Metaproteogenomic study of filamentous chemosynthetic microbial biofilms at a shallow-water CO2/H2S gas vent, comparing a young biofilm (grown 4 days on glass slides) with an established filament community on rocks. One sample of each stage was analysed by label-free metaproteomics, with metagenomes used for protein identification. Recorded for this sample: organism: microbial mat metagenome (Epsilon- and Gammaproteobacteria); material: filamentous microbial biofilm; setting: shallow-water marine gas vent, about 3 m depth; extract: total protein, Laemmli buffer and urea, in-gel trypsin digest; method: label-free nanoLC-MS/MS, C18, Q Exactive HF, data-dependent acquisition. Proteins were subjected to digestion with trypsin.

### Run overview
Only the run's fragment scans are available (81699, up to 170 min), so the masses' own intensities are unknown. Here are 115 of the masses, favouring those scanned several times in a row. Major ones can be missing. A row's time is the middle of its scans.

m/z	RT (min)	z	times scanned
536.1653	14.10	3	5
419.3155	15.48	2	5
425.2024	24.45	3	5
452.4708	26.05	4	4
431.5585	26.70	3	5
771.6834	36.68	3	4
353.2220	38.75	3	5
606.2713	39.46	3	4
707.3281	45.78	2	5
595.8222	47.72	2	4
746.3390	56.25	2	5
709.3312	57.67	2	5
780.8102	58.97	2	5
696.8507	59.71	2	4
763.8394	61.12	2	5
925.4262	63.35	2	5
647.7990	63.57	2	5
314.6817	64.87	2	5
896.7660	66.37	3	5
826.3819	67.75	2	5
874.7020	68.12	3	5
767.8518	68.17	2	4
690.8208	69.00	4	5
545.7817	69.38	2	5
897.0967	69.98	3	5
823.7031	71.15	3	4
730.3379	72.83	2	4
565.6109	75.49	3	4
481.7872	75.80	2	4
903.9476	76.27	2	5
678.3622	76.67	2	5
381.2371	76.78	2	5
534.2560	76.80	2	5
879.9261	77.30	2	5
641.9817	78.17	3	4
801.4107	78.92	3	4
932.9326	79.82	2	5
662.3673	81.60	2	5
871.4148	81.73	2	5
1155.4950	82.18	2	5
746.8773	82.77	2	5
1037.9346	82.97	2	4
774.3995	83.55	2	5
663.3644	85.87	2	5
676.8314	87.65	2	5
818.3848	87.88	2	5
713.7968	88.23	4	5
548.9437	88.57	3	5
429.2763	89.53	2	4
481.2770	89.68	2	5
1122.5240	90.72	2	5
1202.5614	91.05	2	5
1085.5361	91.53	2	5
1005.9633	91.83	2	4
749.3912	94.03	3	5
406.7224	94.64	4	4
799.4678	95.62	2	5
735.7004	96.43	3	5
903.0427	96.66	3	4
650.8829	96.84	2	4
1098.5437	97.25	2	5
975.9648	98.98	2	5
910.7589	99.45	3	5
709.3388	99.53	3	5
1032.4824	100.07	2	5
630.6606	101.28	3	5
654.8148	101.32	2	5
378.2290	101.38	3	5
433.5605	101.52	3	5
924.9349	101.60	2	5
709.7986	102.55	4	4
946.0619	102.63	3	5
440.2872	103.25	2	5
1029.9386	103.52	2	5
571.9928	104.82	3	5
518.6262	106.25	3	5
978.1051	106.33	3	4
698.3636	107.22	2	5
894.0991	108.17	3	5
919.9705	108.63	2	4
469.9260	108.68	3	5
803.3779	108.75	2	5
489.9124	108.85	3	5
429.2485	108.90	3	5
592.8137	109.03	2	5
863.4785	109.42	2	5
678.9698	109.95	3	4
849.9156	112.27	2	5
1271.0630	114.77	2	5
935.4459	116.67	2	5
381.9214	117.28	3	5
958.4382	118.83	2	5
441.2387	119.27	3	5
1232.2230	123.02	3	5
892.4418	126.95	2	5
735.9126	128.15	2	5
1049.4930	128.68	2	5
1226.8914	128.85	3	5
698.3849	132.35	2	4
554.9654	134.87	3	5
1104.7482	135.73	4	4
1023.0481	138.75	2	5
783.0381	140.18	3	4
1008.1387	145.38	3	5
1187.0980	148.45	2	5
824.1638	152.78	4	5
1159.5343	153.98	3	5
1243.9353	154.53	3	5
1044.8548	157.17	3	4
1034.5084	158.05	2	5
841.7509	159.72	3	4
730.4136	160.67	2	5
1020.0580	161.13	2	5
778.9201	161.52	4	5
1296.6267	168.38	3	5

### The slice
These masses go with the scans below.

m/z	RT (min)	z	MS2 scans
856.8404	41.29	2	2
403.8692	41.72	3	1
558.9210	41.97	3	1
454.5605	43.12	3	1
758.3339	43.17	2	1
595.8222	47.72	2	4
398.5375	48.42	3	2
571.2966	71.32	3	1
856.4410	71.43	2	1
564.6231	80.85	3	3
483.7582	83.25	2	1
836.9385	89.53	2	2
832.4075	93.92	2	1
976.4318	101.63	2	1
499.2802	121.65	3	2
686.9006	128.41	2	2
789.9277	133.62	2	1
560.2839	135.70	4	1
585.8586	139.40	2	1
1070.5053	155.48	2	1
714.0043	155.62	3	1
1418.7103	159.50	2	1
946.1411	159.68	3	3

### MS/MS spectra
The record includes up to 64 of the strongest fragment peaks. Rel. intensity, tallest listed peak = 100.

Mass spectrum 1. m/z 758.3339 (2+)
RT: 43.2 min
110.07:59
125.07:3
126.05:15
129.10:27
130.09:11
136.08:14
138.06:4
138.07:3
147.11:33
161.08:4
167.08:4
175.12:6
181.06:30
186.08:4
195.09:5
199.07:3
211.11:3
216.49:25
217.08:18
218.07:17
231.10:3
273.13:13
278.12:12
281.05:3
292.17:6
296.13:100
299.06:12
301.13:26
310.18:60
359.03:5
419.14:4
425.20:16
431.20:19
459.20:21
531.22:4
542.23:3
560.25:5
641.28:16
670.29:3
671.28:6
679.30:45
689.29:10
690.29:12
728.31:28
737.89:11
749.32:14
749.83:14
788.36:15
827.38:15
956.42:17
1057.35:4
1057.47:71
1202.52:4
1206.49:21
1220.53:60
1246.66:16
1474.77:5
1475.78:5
Interpretation: TGHYTEVSSEDYK (almost certain)
Ion assignments:
296.13  b3
1057.47  y9
1220.53  y10
310.18  y2
110.07  immonium H
679.30  y11 2+
147.11  y1
728.31  y6
129.10  y1-H2O
301.13  internal HY
459.20  b4
1206.49  b11
431.20  a4
217.08  internal SE
956.42  y8
425.20  y3
641.28  y5
788.36  b7
827.38  y7
136.08  immonium Y
749.83  precursor-H2O 2+ iso1
749.32  precursor-H2O 2+
273.13  internal HY-CO
278.12  b3-H2O
130.09  y1-NH3
689.29  b6
292.17  y2-H2O
671.28  b6-H2O
195.09  internal GH
560.25  b5
419.14  internal SSED
531.22  internal HYTE
1202.52  y10-H2O
542.23  b5-H2O
199.07  internal SE-H2O
670.29  y11-H2O 2+
231.10  internal TE

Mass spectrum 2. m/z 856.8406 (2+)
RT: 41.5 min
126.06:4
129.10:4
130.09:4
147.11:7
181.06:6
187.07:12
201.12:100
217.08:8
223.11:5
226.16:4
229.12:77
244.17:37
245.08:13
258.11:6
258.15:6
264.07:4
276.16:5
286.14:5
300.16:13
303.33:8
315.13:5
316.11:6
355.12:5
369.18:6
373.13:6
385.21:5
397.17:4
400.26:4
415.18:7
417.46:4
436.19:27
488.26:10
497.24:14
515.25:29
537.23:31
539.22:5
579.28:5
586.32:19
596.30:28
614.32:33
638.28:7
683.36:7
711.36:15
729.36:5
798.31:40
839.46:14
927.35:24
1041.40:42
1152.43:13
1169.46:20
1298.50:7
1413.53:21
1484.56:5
Interpretation: DLAEENNEC[+57.0215]TTC[+57.0215]EK (almost certain)
Ion assignments:
201.12  a2
229.12  b2
1041.40  y8
798.31  y6
537.23  y4
436.19  y3
927.35  y7
1413.53  y11
300.16  b3
638.28  y5
147.11  y1
258.15  y2-H2O
373.13  internal EEN
1484.56  y12
276.16  y2
355.12  internal EEN-H2O
129.10  y1-H2O
130.09  y1-NH3

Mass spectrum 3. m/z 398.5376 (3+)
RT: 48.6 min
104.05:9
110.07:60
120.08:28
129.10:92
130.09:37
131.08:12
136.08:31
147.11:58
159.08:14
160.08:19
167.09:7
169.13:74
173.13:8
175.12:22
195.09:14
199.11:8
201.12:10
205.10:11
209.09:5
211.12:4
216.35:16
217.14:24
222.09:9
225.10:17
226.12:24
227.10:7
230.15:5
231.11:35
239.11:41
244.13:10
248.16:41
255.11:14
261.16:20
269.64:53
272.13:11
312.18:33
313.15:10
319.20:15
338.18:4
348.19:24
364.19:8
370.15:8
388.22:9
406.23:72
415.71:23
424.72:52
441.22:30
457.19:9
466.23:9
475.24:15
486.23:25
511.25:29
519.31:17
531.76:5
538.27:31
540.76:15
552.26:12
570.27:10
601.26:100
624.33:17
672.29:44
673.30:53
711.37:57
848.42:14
Interpretation: LMTHSLYSNK (almost certain)
Ion assignments:
129.10  y1-H2O
110.07  immonium H
147.11  y1
711.37  y6
424.72  y7 2+
130.09  y1-NH3
136.08  immonium Y
511.25  y4
217.14  a2
348.19  y3
415.71  y7-H2O 2+
261.16  y2
624.33  y5
475.24  y8 2+
540.76  y9 2+
848.42  y7
131.08  y2 2+
552.26  b5-H2O
244.13  y2-NH3
570.27  b5
457.19  internal MTHS
466.23  y8-H2O 2+
104.05  immonium M
370.15  internal MTH
364.19  internal SLY
531.76  y9-H2O 2+
338.18  internal HSL
Probable co-eluting peptide: DRVDDALSATK, 3+, precursor 397.54. Ions: y2 248.16, b2 272.13, y3 319.20, y4 406.23, b4 486.23, y5 519.31, b5 601.26, b6 672.29

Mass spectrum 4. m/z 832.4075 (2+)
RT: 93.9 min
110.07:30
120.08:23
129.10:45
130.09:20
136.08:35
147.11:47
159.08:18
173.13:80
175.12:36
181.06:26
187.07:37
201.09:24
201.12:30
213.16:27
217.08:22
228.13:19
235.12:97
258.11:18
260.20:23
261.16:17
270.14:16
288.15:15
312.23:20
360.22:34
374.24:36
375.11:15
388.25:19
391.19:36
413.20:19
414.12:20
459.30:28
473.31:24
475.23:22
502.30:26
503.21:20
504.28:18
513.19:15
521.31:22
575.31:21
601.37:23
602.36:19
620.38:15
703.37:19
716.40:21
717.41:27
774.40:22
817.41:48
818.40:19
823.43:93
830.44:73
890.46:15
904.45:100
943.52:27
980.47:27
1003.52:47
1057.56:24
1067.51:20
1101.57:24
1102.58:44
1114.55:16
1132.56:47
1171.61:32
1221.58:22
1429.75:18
Interpretation: GEASFNNINDVNGALK via the M+1 peak (almost certain)
Ion assignments:
830.44  y8
147.11  y1
129.10  y1-H2O
187.07  b2
1171.61  y11
943.52  y9
502.30  y5
1057.56  y10
601.37  y6
260.20  y2
120.08  immonium F
716.40  y7
130.09  y1-NH3
388.25  y4
258.11  b3
159.08  a2

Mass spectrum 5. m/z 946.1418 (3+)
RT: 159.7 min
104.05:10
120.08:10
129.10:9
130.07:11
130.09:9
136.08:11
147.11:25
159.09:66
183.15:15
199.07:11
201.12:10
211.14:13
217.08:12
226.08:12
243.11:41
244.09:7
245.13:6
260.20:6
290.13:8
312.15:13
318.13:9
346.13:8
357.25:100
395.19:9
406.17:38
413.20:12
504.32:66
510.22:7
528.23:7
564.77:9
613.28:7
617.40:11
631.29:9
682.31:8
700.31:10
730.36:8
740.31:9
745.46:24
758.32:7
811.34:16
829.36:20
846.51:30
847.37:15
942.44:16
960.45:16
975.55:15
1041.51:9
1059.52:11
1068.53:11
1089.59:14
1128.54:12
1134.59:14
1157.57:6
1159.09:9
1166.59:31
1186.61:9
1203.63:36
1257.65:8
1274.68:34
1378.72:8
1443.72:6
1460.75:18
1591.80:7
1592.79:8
Interpretation: ESITDETALVSVMWANNETGAIFPIK (almost certain)
Ion assignments:
357.25  y3
159.09  immonium W
504.32  y4
1203.63  y11
1274.68  y12
846.51  y8
147.11  y1
745.46  y7
829.36  b8-H2O
1460.75  y13
942.44  b9-H2O
960.45  b9
847.37  b8
183.15  internal PI-CO
975.55  y9
1089.59  y10
211.14  internal PI
312.15  b3-H2O
217.08  b2
413.20  b4-H2O
1128.54  b11-H2O
226.08  internal NE-H2O
617.40  y5
1059.52  b10
199.07  b2-H2O
104.05  immonium M
120.08  immonium F
201.12  internal SI
1186.61  y11-NH3
130.09  y1-NH3
318.13  internal MW
129.10  y1-H2O
1041.51  b10-H2O
1592.79  y14 iso1
290.13  internal MW-CO
1257.65  y12-NH3
346.13  internal TDE
758.32  b7-H2O
1591.80  y14
244.09  internal NE
528.23  b5-H2O
1443.72  y13-NH3
260.20  y2
245.13  internal FP

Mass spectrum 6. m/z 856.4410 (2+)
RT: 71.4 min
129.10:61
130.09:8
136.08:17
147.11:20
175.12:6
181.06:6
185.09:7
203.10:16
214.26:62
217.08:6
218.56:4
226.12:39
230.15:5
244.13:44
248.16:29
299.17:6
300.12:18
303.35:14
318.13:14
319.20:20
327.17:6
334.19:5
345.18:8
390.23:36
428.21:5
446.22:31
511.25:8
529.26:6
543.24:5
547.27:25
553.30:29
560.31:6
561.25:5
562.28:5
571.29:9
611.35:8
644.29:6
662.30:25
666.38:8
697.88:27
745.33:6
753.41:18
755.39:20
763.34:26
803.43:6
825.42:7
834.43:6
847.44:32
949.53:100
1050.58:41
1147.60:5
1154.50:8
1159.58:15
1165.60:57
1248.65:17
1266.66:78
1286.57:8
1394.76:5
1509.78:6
Interpretation: TTDKTDTPVSLYAATK (almost certain)
Ion assignments:
949.53  y9
1266.66  y12
129.10  y1-H2O
1165.60  y11
244.13  internal DK
1050.58  y10
390.23  y4
847.44  precursor-H2O 2+
446.22  b4
553.30  y5
248.16  y2
697.88  y13 2+
763.34  b7
547.27  b5
662.30  b6
755.39  y14 2+
147.11  y1
319.20  y3
300.12  b3-H2O
753.41  y7
136.08  immonium Y
1248.65  y12-H2O
203.10  b2
1159.58  b11
318.13  b3
571.29  b11-H2O 2+
666.38  y6
130.09  y1-NH3
345.18  internal TDK
185.09  b2-H2O
529.26  b5-H2O
745.33  b7-H2O
560.31  internal PVSLY
217.08  internal TD
327.17  internal TDK-H2O
644.29  b6-H2O
1509.78  y14
1147.60  y11-H2O
1394.76  y13
428.21  b4-H2O
230.15  y2-H2O

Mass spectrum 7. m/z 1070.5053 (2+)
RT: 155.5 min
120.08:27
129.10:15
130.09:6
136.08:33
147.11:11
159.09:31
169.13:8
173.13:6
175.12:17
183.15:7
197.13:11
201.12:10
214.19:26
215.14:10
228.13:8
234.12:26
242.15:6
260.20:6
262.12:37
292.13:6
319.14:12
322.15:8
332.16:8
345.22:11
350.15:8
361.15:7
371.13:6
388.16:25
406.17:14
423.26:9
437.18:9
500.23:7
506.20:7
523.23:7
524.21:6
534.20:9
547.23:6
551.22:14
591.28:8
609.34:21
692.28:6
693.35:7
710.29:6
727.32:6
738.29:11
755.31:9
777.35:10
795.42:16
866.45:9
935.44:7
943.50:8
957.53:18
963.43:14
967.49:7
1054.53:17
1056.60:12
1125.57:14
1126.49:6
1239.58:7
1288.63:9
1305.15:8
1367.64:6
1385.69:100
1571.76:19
Interpretation: NFGSYWPYASTAWWYIK (almost certain)
Ion assignments:
1385.69  y11
262.12  b2
136.08  immonium Y
159.09  immonium W
120.08  immonium F
234.12  a2
388.16  b4-H2O
609.34  y4
1571.76  y12
1054.53  y8
795.42  y5
129.10  y1-H2O
406.17  b4
551.22  b5-H2O
1125.57  y9
319.14  b3
147.11  y1
738.29  b6-NH3
755.31  b6
1288.63  y10
437.18  internal SYW
423.26  y3
866.45  y6
350.15  internal YW
591.28  internal PYASTA
332.16  internal PYA
322.15  internal YW-CO
693.35  y11 2+
260.20  y2
130.09  y1-NH3
727.32  a6
292.13  internal FGS

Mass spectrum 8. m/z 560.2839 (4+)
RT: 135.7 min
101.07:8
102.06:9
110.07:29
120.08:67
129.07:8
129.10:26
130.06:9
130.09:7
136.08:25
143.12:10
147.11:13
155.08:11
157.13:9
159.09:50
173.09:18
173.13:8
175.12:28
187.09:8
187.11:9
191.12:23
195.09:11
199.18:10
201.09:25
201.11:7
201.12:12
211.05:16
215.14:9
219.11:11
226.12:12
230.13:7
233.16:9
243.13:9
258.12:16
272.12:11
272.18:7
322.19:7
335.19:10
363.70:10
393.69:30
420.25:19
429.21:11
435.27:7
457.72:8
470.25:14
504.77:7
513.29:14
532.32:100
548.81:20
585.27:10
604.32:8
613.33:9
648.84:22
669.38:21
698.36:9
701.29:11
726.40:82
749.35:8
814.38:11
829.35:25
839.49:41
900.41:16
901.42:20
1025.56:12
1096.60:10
Interpretation: AGPMDKGDGIAEAWLGHPIFR (almost certain)
Ion assignments:
532.32  y4
726.40  y6
120.08  immonium F
159.09  immonium W
839.49  y7
110.07  immonium H
175.12  y1
201.09  internal AE
829.35  b9
648.84  y11 2+
669.38  y5
548.81  y9 2+
420.25  y7 2+
173.09  internal AE-CO
258.12  internal AW
513.29  y8 2+
226.12  b3
1025.56  y8
195.09  internal GH
155.08  internal GP
272.12  internal AEA
363.70  y6 2+
335.19  y5 2+
1096.60  y9
102.06  immonium E
613.33  y10 2+
129.07  b2
101.07  a2
604.32  y10-H2O 2+
435.27  y3
322.19  y2
504.77  y8-NH3 2+
230.13  internal AW-CO

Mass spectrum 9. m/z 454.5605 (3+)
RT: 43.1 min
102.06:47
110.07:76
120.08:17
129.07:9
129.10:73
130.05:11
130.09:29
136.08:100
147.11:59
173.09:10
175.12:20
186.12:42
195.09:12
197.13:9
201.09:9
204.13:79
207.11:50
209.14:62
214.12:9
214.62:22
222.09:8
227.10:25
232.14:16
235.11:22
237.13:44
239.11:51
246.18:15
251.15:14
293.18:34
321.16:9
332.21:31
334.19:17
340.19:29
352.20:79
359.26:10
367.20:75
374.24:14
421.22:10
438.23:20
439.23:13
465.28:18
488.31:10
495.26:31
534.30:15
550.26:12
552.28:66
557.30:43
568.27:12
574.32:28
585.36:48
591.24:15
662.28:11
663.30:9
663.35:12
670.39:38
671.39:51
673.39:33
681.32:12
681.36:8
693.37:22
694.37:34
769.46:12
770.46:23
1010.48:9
Interpretation: ITHISEEGGAYGK (almost certain)
Ion assignments:
136.08  immonium Y
204.13  y2
352.20  b3
110.07  immonium H
367.20  y3
129.10  y1-H2O
552.28  y6
147.11  y1
102.06  immonium E
186.12  y2-H2O
495.26  y5
130.09  y1-NH3
438.23  y4
465.28  b4
334.19  b3-H2O
534.30  b5-H2O
439.23  internal THIS
663.35  b6-H2O
681.32  y7
197.13  b2-H2O
1010.48  y10
681.36  b6

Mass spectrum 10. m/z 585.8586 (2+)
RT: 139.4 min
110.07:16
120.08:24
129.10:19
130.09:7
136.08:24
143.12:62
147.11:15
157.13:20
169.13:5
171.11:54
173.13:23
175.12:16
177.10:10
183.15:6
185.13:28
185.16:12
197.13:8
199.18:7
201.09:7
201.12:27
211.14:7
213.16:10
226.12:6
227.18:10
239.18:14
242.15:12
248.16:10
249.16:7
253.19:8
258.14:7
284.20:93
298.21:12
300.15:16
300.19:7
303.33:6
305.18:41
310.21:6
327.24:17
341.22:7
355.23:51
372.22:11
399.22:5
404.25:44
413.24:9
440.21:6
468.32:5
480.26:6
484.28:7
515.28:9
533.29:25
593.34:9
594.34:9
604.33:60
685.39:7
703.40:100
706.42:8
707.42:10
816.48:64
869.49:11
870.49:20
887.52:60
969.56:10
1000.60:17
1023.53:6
Interpretation: GILAIVAEVGTK (almost certain)
Ion assignments:
703.40  y7
284.20  b3
816.48  y8
143.12  a2
604.33  y6
887.52  y9
171.11  b2
355.23  b4
404.25  y4
305.18  y3
185.13  internal LA
533.29  y5
870.49  y9-NH3
157.13  internal LA-CO
129.10  y1-H2O
327.24  a4
1000.60  y10
300.15  internal VAE
147.11  y1
298.21  internal ILA
185.16  internal IV-CO
227.18  internal IL
213.16  internal IV
248.16  y2
413.24  internal IVAE
515.28  y5-H2O
258.14  internal VGT
201.09  internal AE
685.39  y7-H2O
130.09  y1-NH3
199.18  internal IL-CO
399.22  internal VAEV
468.32  b5

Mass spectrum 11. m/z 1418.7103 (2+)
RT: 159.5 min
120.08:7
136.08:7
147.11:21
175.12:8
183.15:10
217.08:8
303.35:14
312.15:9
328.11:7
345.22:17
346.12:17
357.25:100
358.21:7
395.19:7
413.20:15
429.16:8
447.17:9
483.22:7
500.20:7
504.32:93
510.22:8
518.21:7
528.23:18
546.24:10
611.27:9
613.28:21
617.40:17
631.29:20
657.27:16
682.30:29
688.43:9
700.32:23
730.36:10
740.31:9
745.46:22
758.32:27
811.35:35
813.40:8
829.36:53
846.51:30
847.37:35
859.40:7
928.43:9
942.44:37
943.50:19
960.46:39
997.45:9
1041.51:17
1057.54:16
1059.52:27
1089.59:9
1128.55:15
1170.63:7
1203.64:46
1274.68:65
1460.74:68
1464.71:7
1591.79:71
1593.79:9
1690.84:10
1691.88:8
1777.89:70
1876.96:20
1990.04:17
Same neutral mass as scan 5, in a different charge state and at about the same time. Recurring here: that scan's y5, y7, y8, y10, y11, y12, y13 and y14.
Interpretation: ESITDETALVSVMWANNETGAIFPIK (almost certain)
Ion assignments:
357.25  y3
504.32  y4
1591.79  y14
1777.89  y16
1460.74  y13
1274.68  y12
829.36  b8-H2O
1203.64  y11
960.46  b9
942.44  b9-H2O
847.37  b8
846.51  y8
758.32  b7-H2O
1059.52  b10
745.46  y7
147.11  y1
1876.96  y17
528.23  b5-H2O
617.40  y5
1990.04  y18
1041.51  b10-H2O
346.12  internal TDE
657.27  b6-H2O
413.20  b4-H2O
1128.55  b11-H2O
1690.84  y15
546.24  b5
447.17  internal TDET
1089.59  y10
312.15  b3-H2O
688.43  y6
217.08  b2
120.08  immonium F
358.21  internal IFP
328.11  internal TDE-H2O

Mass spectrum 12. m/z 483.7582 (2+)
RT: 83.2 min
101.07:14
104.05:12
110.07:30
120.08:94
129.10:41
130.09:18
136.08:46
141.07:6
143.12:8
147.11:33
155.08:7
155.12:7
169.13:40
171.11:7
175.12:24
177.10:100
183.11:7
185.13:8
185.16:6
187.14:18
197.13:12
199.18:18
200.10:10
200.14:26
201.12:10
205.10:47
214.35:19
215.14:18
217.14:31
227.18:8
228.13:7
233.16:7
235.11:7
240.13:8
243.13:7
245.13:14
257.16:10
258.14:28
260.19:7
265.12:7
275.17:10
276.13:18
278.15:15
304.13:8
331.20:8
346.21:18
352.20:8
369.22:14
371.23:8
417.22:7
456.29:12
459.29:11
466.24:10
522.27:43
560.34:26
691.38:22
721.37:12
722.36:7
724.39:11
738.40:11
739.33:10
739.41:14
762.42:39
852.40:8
Interpretation: GFAMTLAQK (almost certain)
Ion assignments:
177.10  a2
120.08  immonium F
205.10  b2
129.10  y1-H2O
762.42  y7
147.11  y1
258.14  y2-NH3
560.34  y5
691.38  y6
276.13  b3
130.09  y1-NH3
346.21  y3
215.14  internal TL
187.14  internal TL-CO
101.07  immonium Q
104.05  immonium M
197.13  internal TL-H2O
459.29  y4
200.10  internal AQ
275.17  y2
257.16  y2-H2O
304.13  internal AMT
185.13  internal LA
417.22  internal AMTL

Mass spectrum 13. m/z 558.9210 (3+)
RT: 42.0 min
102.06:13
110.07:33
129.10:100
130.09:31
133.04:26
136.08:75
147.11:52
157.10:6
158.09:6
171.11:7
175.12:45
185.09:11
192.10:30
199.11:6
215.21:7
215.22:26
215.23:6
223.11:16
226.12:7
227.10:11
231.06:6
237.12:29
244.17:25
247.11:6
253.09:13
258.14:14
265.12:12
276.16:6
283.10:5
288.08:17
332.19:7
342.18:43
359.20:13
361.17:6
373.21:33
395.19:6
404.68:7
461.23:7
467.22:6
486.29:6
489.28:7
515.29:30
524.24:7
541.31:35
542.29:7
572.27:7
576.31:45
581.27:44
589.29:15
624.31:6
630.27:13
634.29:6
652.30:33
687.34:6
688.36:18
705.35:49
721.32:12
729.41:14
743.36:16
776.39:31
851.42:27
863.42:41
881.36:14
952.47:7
Interpretation: HDTIGGAC[+57.0215]SAESNTVR (almost certain)
Ion assignments:
705.35  y6
576.31  y5
175.12  y1
581.27  b6
863.42  y8
110.07  immonium H
652.30  b7
776.39  y7
133.04  immonium C(cam)
881.36  b9-H2O
102.06  immonium E
253.09  b2
489.28  y4
524.24  b5
624.31  a7
634.29  b7-H2O
467.22  b4
158.09  y1-NH3
687.34  y6-H2O

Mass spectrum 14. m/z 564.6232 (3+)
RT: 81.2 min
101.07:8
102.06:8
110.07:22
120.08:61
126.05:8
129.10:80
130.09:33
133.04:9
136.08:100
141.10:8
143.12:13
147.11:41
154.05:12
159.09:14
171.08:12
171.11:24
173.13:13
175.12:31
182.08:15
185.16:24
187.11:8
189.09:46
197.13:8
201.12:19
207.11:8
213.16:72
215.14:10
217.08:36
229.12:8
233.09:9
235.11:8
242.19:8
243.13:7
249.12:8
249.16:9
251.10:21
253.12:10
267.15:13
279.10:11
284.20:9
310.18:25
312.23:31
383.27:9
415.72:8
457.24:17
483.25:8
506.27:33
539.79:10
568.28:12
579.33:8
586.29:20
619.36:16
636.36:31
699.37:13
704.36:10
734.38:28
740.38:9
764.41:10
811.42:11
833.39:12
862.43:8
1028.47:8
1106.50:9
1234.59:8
Interpretation: SELKKEDYLEFYK (almost certain)
Ion assignments:
136.08  immonium Y
129.10  y1-H2O
120.08  immonium F
189.09  a2
147.11  y1
217.08  b2
130.09  y1-NH3
310.18  y2
586.29  y4
457.24  y3
699.37  y5
568.28  y4-H2O
1106.50  y8
102.06  immonium E
415.72  b7 2+
1234.59  y9
862.43  y6

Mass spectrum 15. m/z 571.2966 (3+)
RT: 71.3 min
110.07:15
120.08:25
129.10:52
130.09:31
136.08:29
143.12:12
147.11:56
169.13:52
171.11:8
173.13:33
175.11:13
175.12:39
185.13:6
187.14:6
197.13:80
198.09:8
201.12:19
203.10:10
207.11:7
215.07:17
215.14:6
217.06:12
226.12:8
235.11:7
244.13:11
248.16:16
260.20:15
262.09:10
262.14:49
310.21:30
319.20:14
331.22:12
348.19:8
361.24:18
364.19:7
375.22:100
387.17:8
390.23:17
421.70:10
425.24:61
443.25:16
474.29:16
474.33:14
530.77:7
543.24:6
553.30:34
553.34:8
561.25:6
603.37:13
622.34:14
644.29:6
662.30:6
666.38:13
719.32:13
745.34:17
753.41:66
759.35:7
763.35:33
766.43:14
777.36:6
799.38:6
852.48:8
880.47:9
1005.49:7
The same neutral mass as scan 6, in a different charge state and at about the same time. The peaks in common include that scan's b7, y1, y2, y3, y4, y5, y6 and y7.
Interpretation: TTDKTDTPVSLYAATK (almost certain)
Ion assignments:
753.41  y7
147.11  y1
129.10  y1-H2O
553.30  y5
763.35  b7
130.09  y1-NH3
136.08  immonium Y
390.23  y4
745.34  b7-H2O
248.16  y2
319.20  y3
175.11  a2
666.38  y6
244.13  internal AAT
421.70  b8-H2O 2+
203.10  b2
226.12  internal AAT-H2O
348.19  internal LYA
852.48  y8
364.19  internal SLY
662.30  b6
644.29  b6-H2O

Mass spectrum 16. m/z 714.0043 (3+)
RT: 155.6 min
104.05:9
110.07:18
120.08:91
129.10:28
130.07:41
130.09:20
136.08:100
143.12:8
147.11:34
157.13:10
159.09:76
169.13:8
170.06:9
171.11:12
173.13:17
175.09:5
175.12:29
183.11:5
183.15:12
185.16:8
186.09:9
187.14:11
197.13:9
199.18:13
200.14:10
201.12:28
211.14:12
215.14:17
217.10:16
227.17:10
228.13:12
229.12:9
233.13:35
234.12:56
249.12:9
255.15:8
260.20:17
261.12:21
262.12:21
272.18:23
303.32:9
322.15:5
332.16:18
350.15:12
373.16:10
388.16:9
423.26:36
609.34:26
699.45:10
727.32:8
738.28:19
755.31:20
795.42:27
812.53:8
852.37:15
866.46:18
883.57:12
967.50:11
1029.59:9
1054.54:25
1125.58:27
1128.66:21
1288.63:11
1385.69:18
Same neutral mass as scan 7, in a different charge state and at about the same time. Shared peaks include scan 7's y3, y4, y5, y6, y8, y9, y10 and y11.
Interpretation: NFGSYWPYASTAWWYIK (almost certain)
Ion assignments:
136.08  immonium Y
120.08  immonium F
159.09  immonium W
234.12  a2
423.26  y3
233.13  internal PY-CO
147.11  y1
129.10  y1-H2O
795.42  y5
1125.58  y9
609.34  y4
1054.54  y8
262.12  b2
261.12  internal PY
130.09  y1-NH3
755.31  b6
738.28  b6-NH3
1385.69  y11
866.46  y6
332.16  internal PYA
260.20  y2
852.37  b7
350.15  internal YW
1288.63  y10
967.50  y7
373.16  internal WW
388.16  b4-H2O
727.32  a6
322.15  internal YW-CO

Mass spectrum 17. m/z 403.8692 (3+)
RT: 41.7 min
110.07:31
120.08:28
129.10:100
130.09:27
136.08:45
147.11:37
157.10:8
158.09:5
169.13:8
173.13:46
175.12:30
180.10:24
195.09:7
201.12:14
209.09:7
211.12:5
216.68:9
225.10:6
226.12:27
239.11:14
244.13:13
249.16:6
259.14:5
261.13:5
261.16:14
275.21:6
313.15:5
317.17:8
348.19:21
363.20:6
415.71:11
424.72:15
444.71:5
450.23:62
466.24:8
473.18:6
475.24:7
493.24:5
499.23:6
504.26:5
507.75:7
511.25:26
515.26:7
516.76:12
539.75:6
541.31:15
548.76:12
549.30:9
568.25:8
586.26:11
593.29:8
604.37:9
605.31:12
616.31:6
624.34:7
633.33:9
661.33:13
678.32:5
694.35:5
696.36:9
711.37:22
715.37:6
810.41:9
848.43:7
Relative to scan 3, the neutral mass is about 15.99 Da heavier. Shared peaks include scan 3's y2, y3, y4, y5, y6, y7, y7 2+ and y8 2+. Moved by the same mass, divided by the ion's charge: scan 3's b5 to 586.26, y9 2+ to 548.76.
Interpretation: LM[+15.9949]THSLYSNK (almost certain)
Ion assignments:
129.10  y1-H2O
136.08  immonium Y
147.11  y1
110.07  immonium H
130.09  y1-NH3
511.25  y4
711.37  y6
348.19  y3
424.72  y7 2+
261.16  y2
244.13  y2-NH3
548.76  y9 2+
516.76  y9-CH4SO 2+
415.71  y7-H2O 2+
586.26  b5
568.25  b5-H2O
466.24  y8-H2O 2+
475.24  y8 2+
624.34  y5
848.43  y7
539.75  y9-H2O 2+
499.23  b4
473.18  internal M[+15.9949]THS
694.35  y6-NH3
493.24  y4-H2O
261.13  b2

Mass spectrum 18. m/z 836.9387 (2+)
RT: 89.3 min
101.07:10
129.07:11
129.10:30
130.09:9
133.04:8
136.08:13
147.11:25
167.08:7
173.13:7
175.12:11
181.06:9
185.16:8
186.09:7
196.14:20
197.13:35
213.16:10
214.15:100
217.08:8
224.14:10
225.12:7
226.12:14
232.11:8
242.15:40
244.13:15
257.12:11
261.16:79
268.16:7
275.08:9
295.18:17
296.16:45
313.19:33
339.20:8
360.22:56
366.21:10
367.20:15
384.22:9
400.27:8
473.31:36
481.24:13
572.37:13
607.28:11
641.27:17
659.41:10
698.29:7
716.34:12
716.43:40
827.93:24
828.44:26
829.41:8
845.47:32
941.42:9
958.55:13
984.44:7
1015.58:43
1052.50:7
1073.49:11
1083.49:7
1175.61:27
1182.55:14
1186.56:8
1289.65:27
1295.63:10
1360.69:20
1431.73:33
Interpretation: QIAANC[+57.0215]GLEGSVIVNK (almost certain)
Ion assignments:
214.15  a2
261.16  y2
360.22  y3
296.16  b3-NH3
1015.58  y10
716.43  y7
242.15  b2
473.31  y4
313.19  b3
1431.73  y14
845.47  y8
129.10  y1-H2O
1175.61  y11
1289.65  y12
828.44  precursor-H2O 2+ iso1
147.11  y1
827.93  precursor-H2O 2+
1360.69  y13
641.27  b6-NH3
295.18  b3-H2O
367.20  b4-NH3
244.13  y2-NH3
1182.55  b12-H2O
572.37  y5
958.55  y9
481.24  b5-NH3
257.12  internal AAN
1295.63  b13-H2O
366.21  b4-H2O
659.41  y6
224.14  b2-H2O
213.16  internal VI
101.07  a1
130.09  y1-NH3
275.08  internal NC[+57.0215]
384.22  b4
133.04  immonium C(cam)
185.16  internal VI-CO
225.12  b2-NH3
698.29  b7-NH3
1083.49  b11-H2O
186.09  internal AN

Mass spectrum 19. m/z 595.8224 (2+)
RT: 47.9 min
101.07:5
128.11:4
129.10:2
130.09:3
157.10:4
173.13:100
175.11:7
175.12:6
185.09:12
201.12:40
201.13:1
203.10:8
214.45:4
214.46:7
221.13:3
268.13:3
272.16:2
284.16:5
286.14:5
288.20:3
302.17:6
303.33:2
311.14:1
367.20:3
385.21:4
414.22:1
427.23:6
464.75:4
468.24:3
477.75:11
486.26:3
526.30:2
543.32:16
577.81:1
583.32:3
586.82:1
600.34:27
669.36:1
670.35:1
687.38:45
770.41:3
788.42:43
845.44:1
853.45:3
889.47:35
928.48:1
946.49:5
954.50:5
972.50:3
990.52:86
Interpretation: TVTTTSGPGTLR (almost certain)
Ion assignments:
173.13  a2
990.52  y10
687.38  y7
788.42  y8
201.12  b2
889.47  y9
600.34  y6
543.32  y5
185.09  internal TT-H2O
203.10  internal TT
175.11  internal TT-CO
302.17  b3
175.12  y1
284.16  b3-H2O
385.21  b4-H2O
770.41  y8-H2O
972.50  y10-H2O
288.20  y2
486.26  b5-H2O
583.32  y6-NH3
526.30  y5-NH3
586.82  precursor-H2O 2+
670.35  y7-NH3
669.36  y7-H2O

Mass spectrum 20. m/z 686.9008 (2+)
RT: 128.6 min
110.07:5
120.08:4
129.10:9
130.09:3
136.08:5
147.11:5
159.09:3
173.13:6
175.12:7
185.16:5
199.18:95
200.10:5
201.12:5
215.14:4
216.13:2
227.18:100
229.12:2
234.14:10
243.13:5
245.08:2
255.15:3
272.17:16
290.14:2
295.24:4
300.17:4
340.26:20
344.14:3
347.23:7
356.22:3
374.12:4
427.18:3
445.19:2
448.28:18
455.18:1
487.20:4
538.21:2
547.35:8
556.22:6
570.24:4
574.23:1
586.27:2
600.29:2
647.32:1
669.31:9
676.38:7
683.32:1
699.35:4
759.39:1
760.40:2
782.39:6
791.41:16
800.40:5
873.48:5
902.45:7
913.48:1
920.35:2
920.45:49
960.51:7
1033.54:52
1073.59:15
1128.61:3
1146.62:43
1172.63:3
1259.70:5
Interpretation: ILIIEDEVTLSK (almost certain)
Ion assignments:
227.18  b2
199.18  a2
1033.54  y9
920.45  y8
1146.62  y10
340.26  b3
448.28  y4
791.41  y7
234.14  y2
129.10  y1-H2O
547.35  y5
676.38  y6
902.45  y8-H2O
347.23  y3
173.13  internal VT-CO
1259.70  y11
243.13  internal IE
147.11  y1
201.12  internal VT
374.12  internal EDE
215.14  internal TL
487.20  internal IEDE
356.22  internal IIE
1128.61  y10-H2O
130.09  y1-NH3
344.14  internal DEV
229.12  internal EV
245.08  internal ED
445.19  internal DEVT
216.13  y2-H2O

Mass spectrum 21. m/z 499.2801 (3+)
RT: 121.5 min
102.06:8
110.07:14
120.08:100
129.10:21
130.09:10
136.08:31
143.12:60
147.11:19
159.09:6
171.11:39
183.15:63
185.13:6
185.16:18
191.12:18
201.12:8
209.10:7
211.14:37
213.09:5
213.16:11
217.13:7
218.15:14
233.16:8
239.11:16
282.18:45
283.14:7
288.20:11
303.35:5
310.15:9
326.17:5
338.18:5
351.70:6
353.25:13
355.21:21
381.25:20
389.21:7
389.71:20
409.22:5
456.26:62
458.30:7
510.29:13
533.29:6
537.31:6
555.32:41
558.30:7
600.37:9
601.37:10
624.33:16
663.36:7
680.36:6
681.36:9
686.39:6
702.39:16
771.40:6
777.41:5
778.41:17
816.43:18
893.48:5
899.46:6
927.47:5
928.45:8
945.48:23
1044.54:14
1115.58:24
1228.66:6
Interpretation: VAPLAVENFVTHAK (almost certain)
Ion assignments:
120.08  immonium F
183.15  internal PL-CO
456.26  y4
143.12  a2
282.18  internal APL
555.32  y5
171.11  b2
211.14  internal PL
1115.58  y10
945.48  y8
355.21  y3
129.10  y1-H2O
381.25  b4
147.11  y1
816.43  y7
702.39  y6
239.11  internal TH
624.33  internal PLAVEN
218.15  y2
1044.54  y9
110.07  immonium H
353.25  a4
510.29  internal PLAVE
130.09  y1-NH3
310.15  internal THA
201.12  y2-NH3
102.06  immonium E
928.45  y8-NH3
558.30  y10 2+
209.10  internal HA
663.36  y12 2+
185.13  internal LA
1228.66  y11
537.31  y5-H2O
351.70  y6 2+
409.22  internal VTHA
777.41  b8-NH3
338.18  y3-NH3
927.47  y8-H2O

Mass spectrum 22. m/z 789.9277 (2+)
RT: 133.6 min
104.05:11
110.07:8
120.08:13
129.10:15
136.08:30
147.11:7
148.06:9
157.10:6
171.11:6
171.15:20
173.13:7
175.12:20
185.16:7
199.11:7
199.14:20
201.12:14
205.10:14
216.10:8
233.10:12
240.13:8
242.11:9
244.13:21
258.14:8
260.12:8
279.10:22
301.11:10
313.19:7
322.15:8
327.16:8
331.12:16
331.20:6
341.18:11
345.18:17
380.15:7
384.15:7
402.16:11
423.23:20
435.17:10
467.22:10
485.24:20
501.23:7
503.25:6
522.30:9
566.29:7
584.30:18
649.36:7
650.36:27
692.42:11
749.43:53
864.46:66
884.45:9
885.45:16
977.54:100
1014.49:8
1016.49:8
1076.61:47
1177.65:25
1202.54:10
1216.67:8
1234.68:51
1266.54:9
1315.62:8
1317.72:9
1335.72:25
Interpretation: GMRGTVIDVQVFTR (almost certain)
Ion assignments:
977.54  y8
864.46  y7
749.43  y6
1234.68  y11
1076.61  y9
650.36  y5
1177.65  y10
175.12  y1
423.23  y3
201.12  internal TV
120.08  immonium F
104.05  immonium M
522.30  y4
258.14  internal GTV
240.13  internal GTV-H2O
1216.67  y11-H2O
173.13  internal TV-CO

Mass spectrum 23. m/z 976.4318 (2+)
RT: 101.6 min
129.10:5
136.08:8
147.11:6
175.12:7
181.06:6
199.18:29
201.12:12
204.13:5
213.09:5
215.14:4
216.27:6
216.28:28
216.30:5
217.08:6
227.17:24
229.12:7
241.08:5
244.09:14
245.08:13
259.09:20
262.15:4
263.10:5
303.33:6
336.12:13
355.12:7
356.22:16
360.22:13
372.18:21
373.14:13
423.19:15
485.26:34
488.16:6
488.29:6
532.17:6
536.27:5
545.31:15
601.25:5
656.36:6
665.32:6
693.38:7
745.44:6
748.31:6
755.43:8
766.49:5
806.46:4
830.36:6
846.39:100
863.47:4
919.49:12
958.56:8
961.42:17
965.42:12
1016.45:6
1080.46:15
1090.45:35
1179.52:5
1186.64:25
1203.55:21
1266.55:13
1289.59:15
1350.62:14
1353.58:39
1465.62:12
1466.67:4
Interpretation: IDEQDFIEDPNGMNASR via the M+1 peak (almost certain)
Ion assignments:
846.39  y8
1090.45  y10
1203.55  y11
961.42  y9
1350.62  y12
373.14  internal DEQ
201.12  a2
1465.62  y13
175.12  y1
229.12  b2
355.12  internal DEQ-H2O
748.31  b6
488.16  internal DEQD
601.25  b5
262.15  y2

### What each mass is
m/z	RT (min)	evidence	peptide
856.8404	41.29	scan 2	DLAEENNEC[+57.0215]TTC[+57.0215]EK
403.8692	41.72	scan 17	LM[+15.9949]THSLYSNK
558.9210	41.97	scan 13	HDTIGGAC[+57.0215]SAESNTVR
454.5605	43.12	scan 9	ITHISEEGGAYGK
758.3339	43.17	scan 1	TGHYTEVSSEDYK
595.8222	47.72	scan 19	TVTTTSGPGTLR
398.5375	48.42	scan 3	LMTHSLYSNK
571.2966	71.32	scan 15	TTDKTDTPVSLYAATK
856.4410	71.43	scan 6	TTDKTDTPVSLYAATK
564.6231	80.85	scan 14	SELKKEDYLEFYK
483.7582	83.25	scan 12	GFAMTLAQK
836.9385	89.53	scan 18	QIAANC[+57.0215]GLEGSVIVNK
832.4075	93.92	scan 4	GEASFNNINDVNGALK via the M+1 peak
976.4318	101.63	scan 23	IDEQDFIEDPNGMNASR via the M+1 peak
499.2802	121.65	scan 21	VAPLAVENFVTHAK
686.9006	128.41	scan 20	ILIIEDEVTLSK
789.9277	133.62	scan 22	GMRGTVIDVQVFTR
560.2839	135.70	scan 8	AGPMDKGDGIAEAWLGHPIFR
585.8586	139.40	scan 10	GILAIVAEVGTK
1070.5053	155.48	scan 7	NFGSYWPYASTAWWYIK
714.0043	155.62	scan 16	NFGSYWPYASTAWWYIK
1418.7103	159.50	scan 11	ESITDETALVSVMWANNETGAIFPIK
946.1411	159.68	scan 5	ESITDETALVSVMWANNETGAIFPIK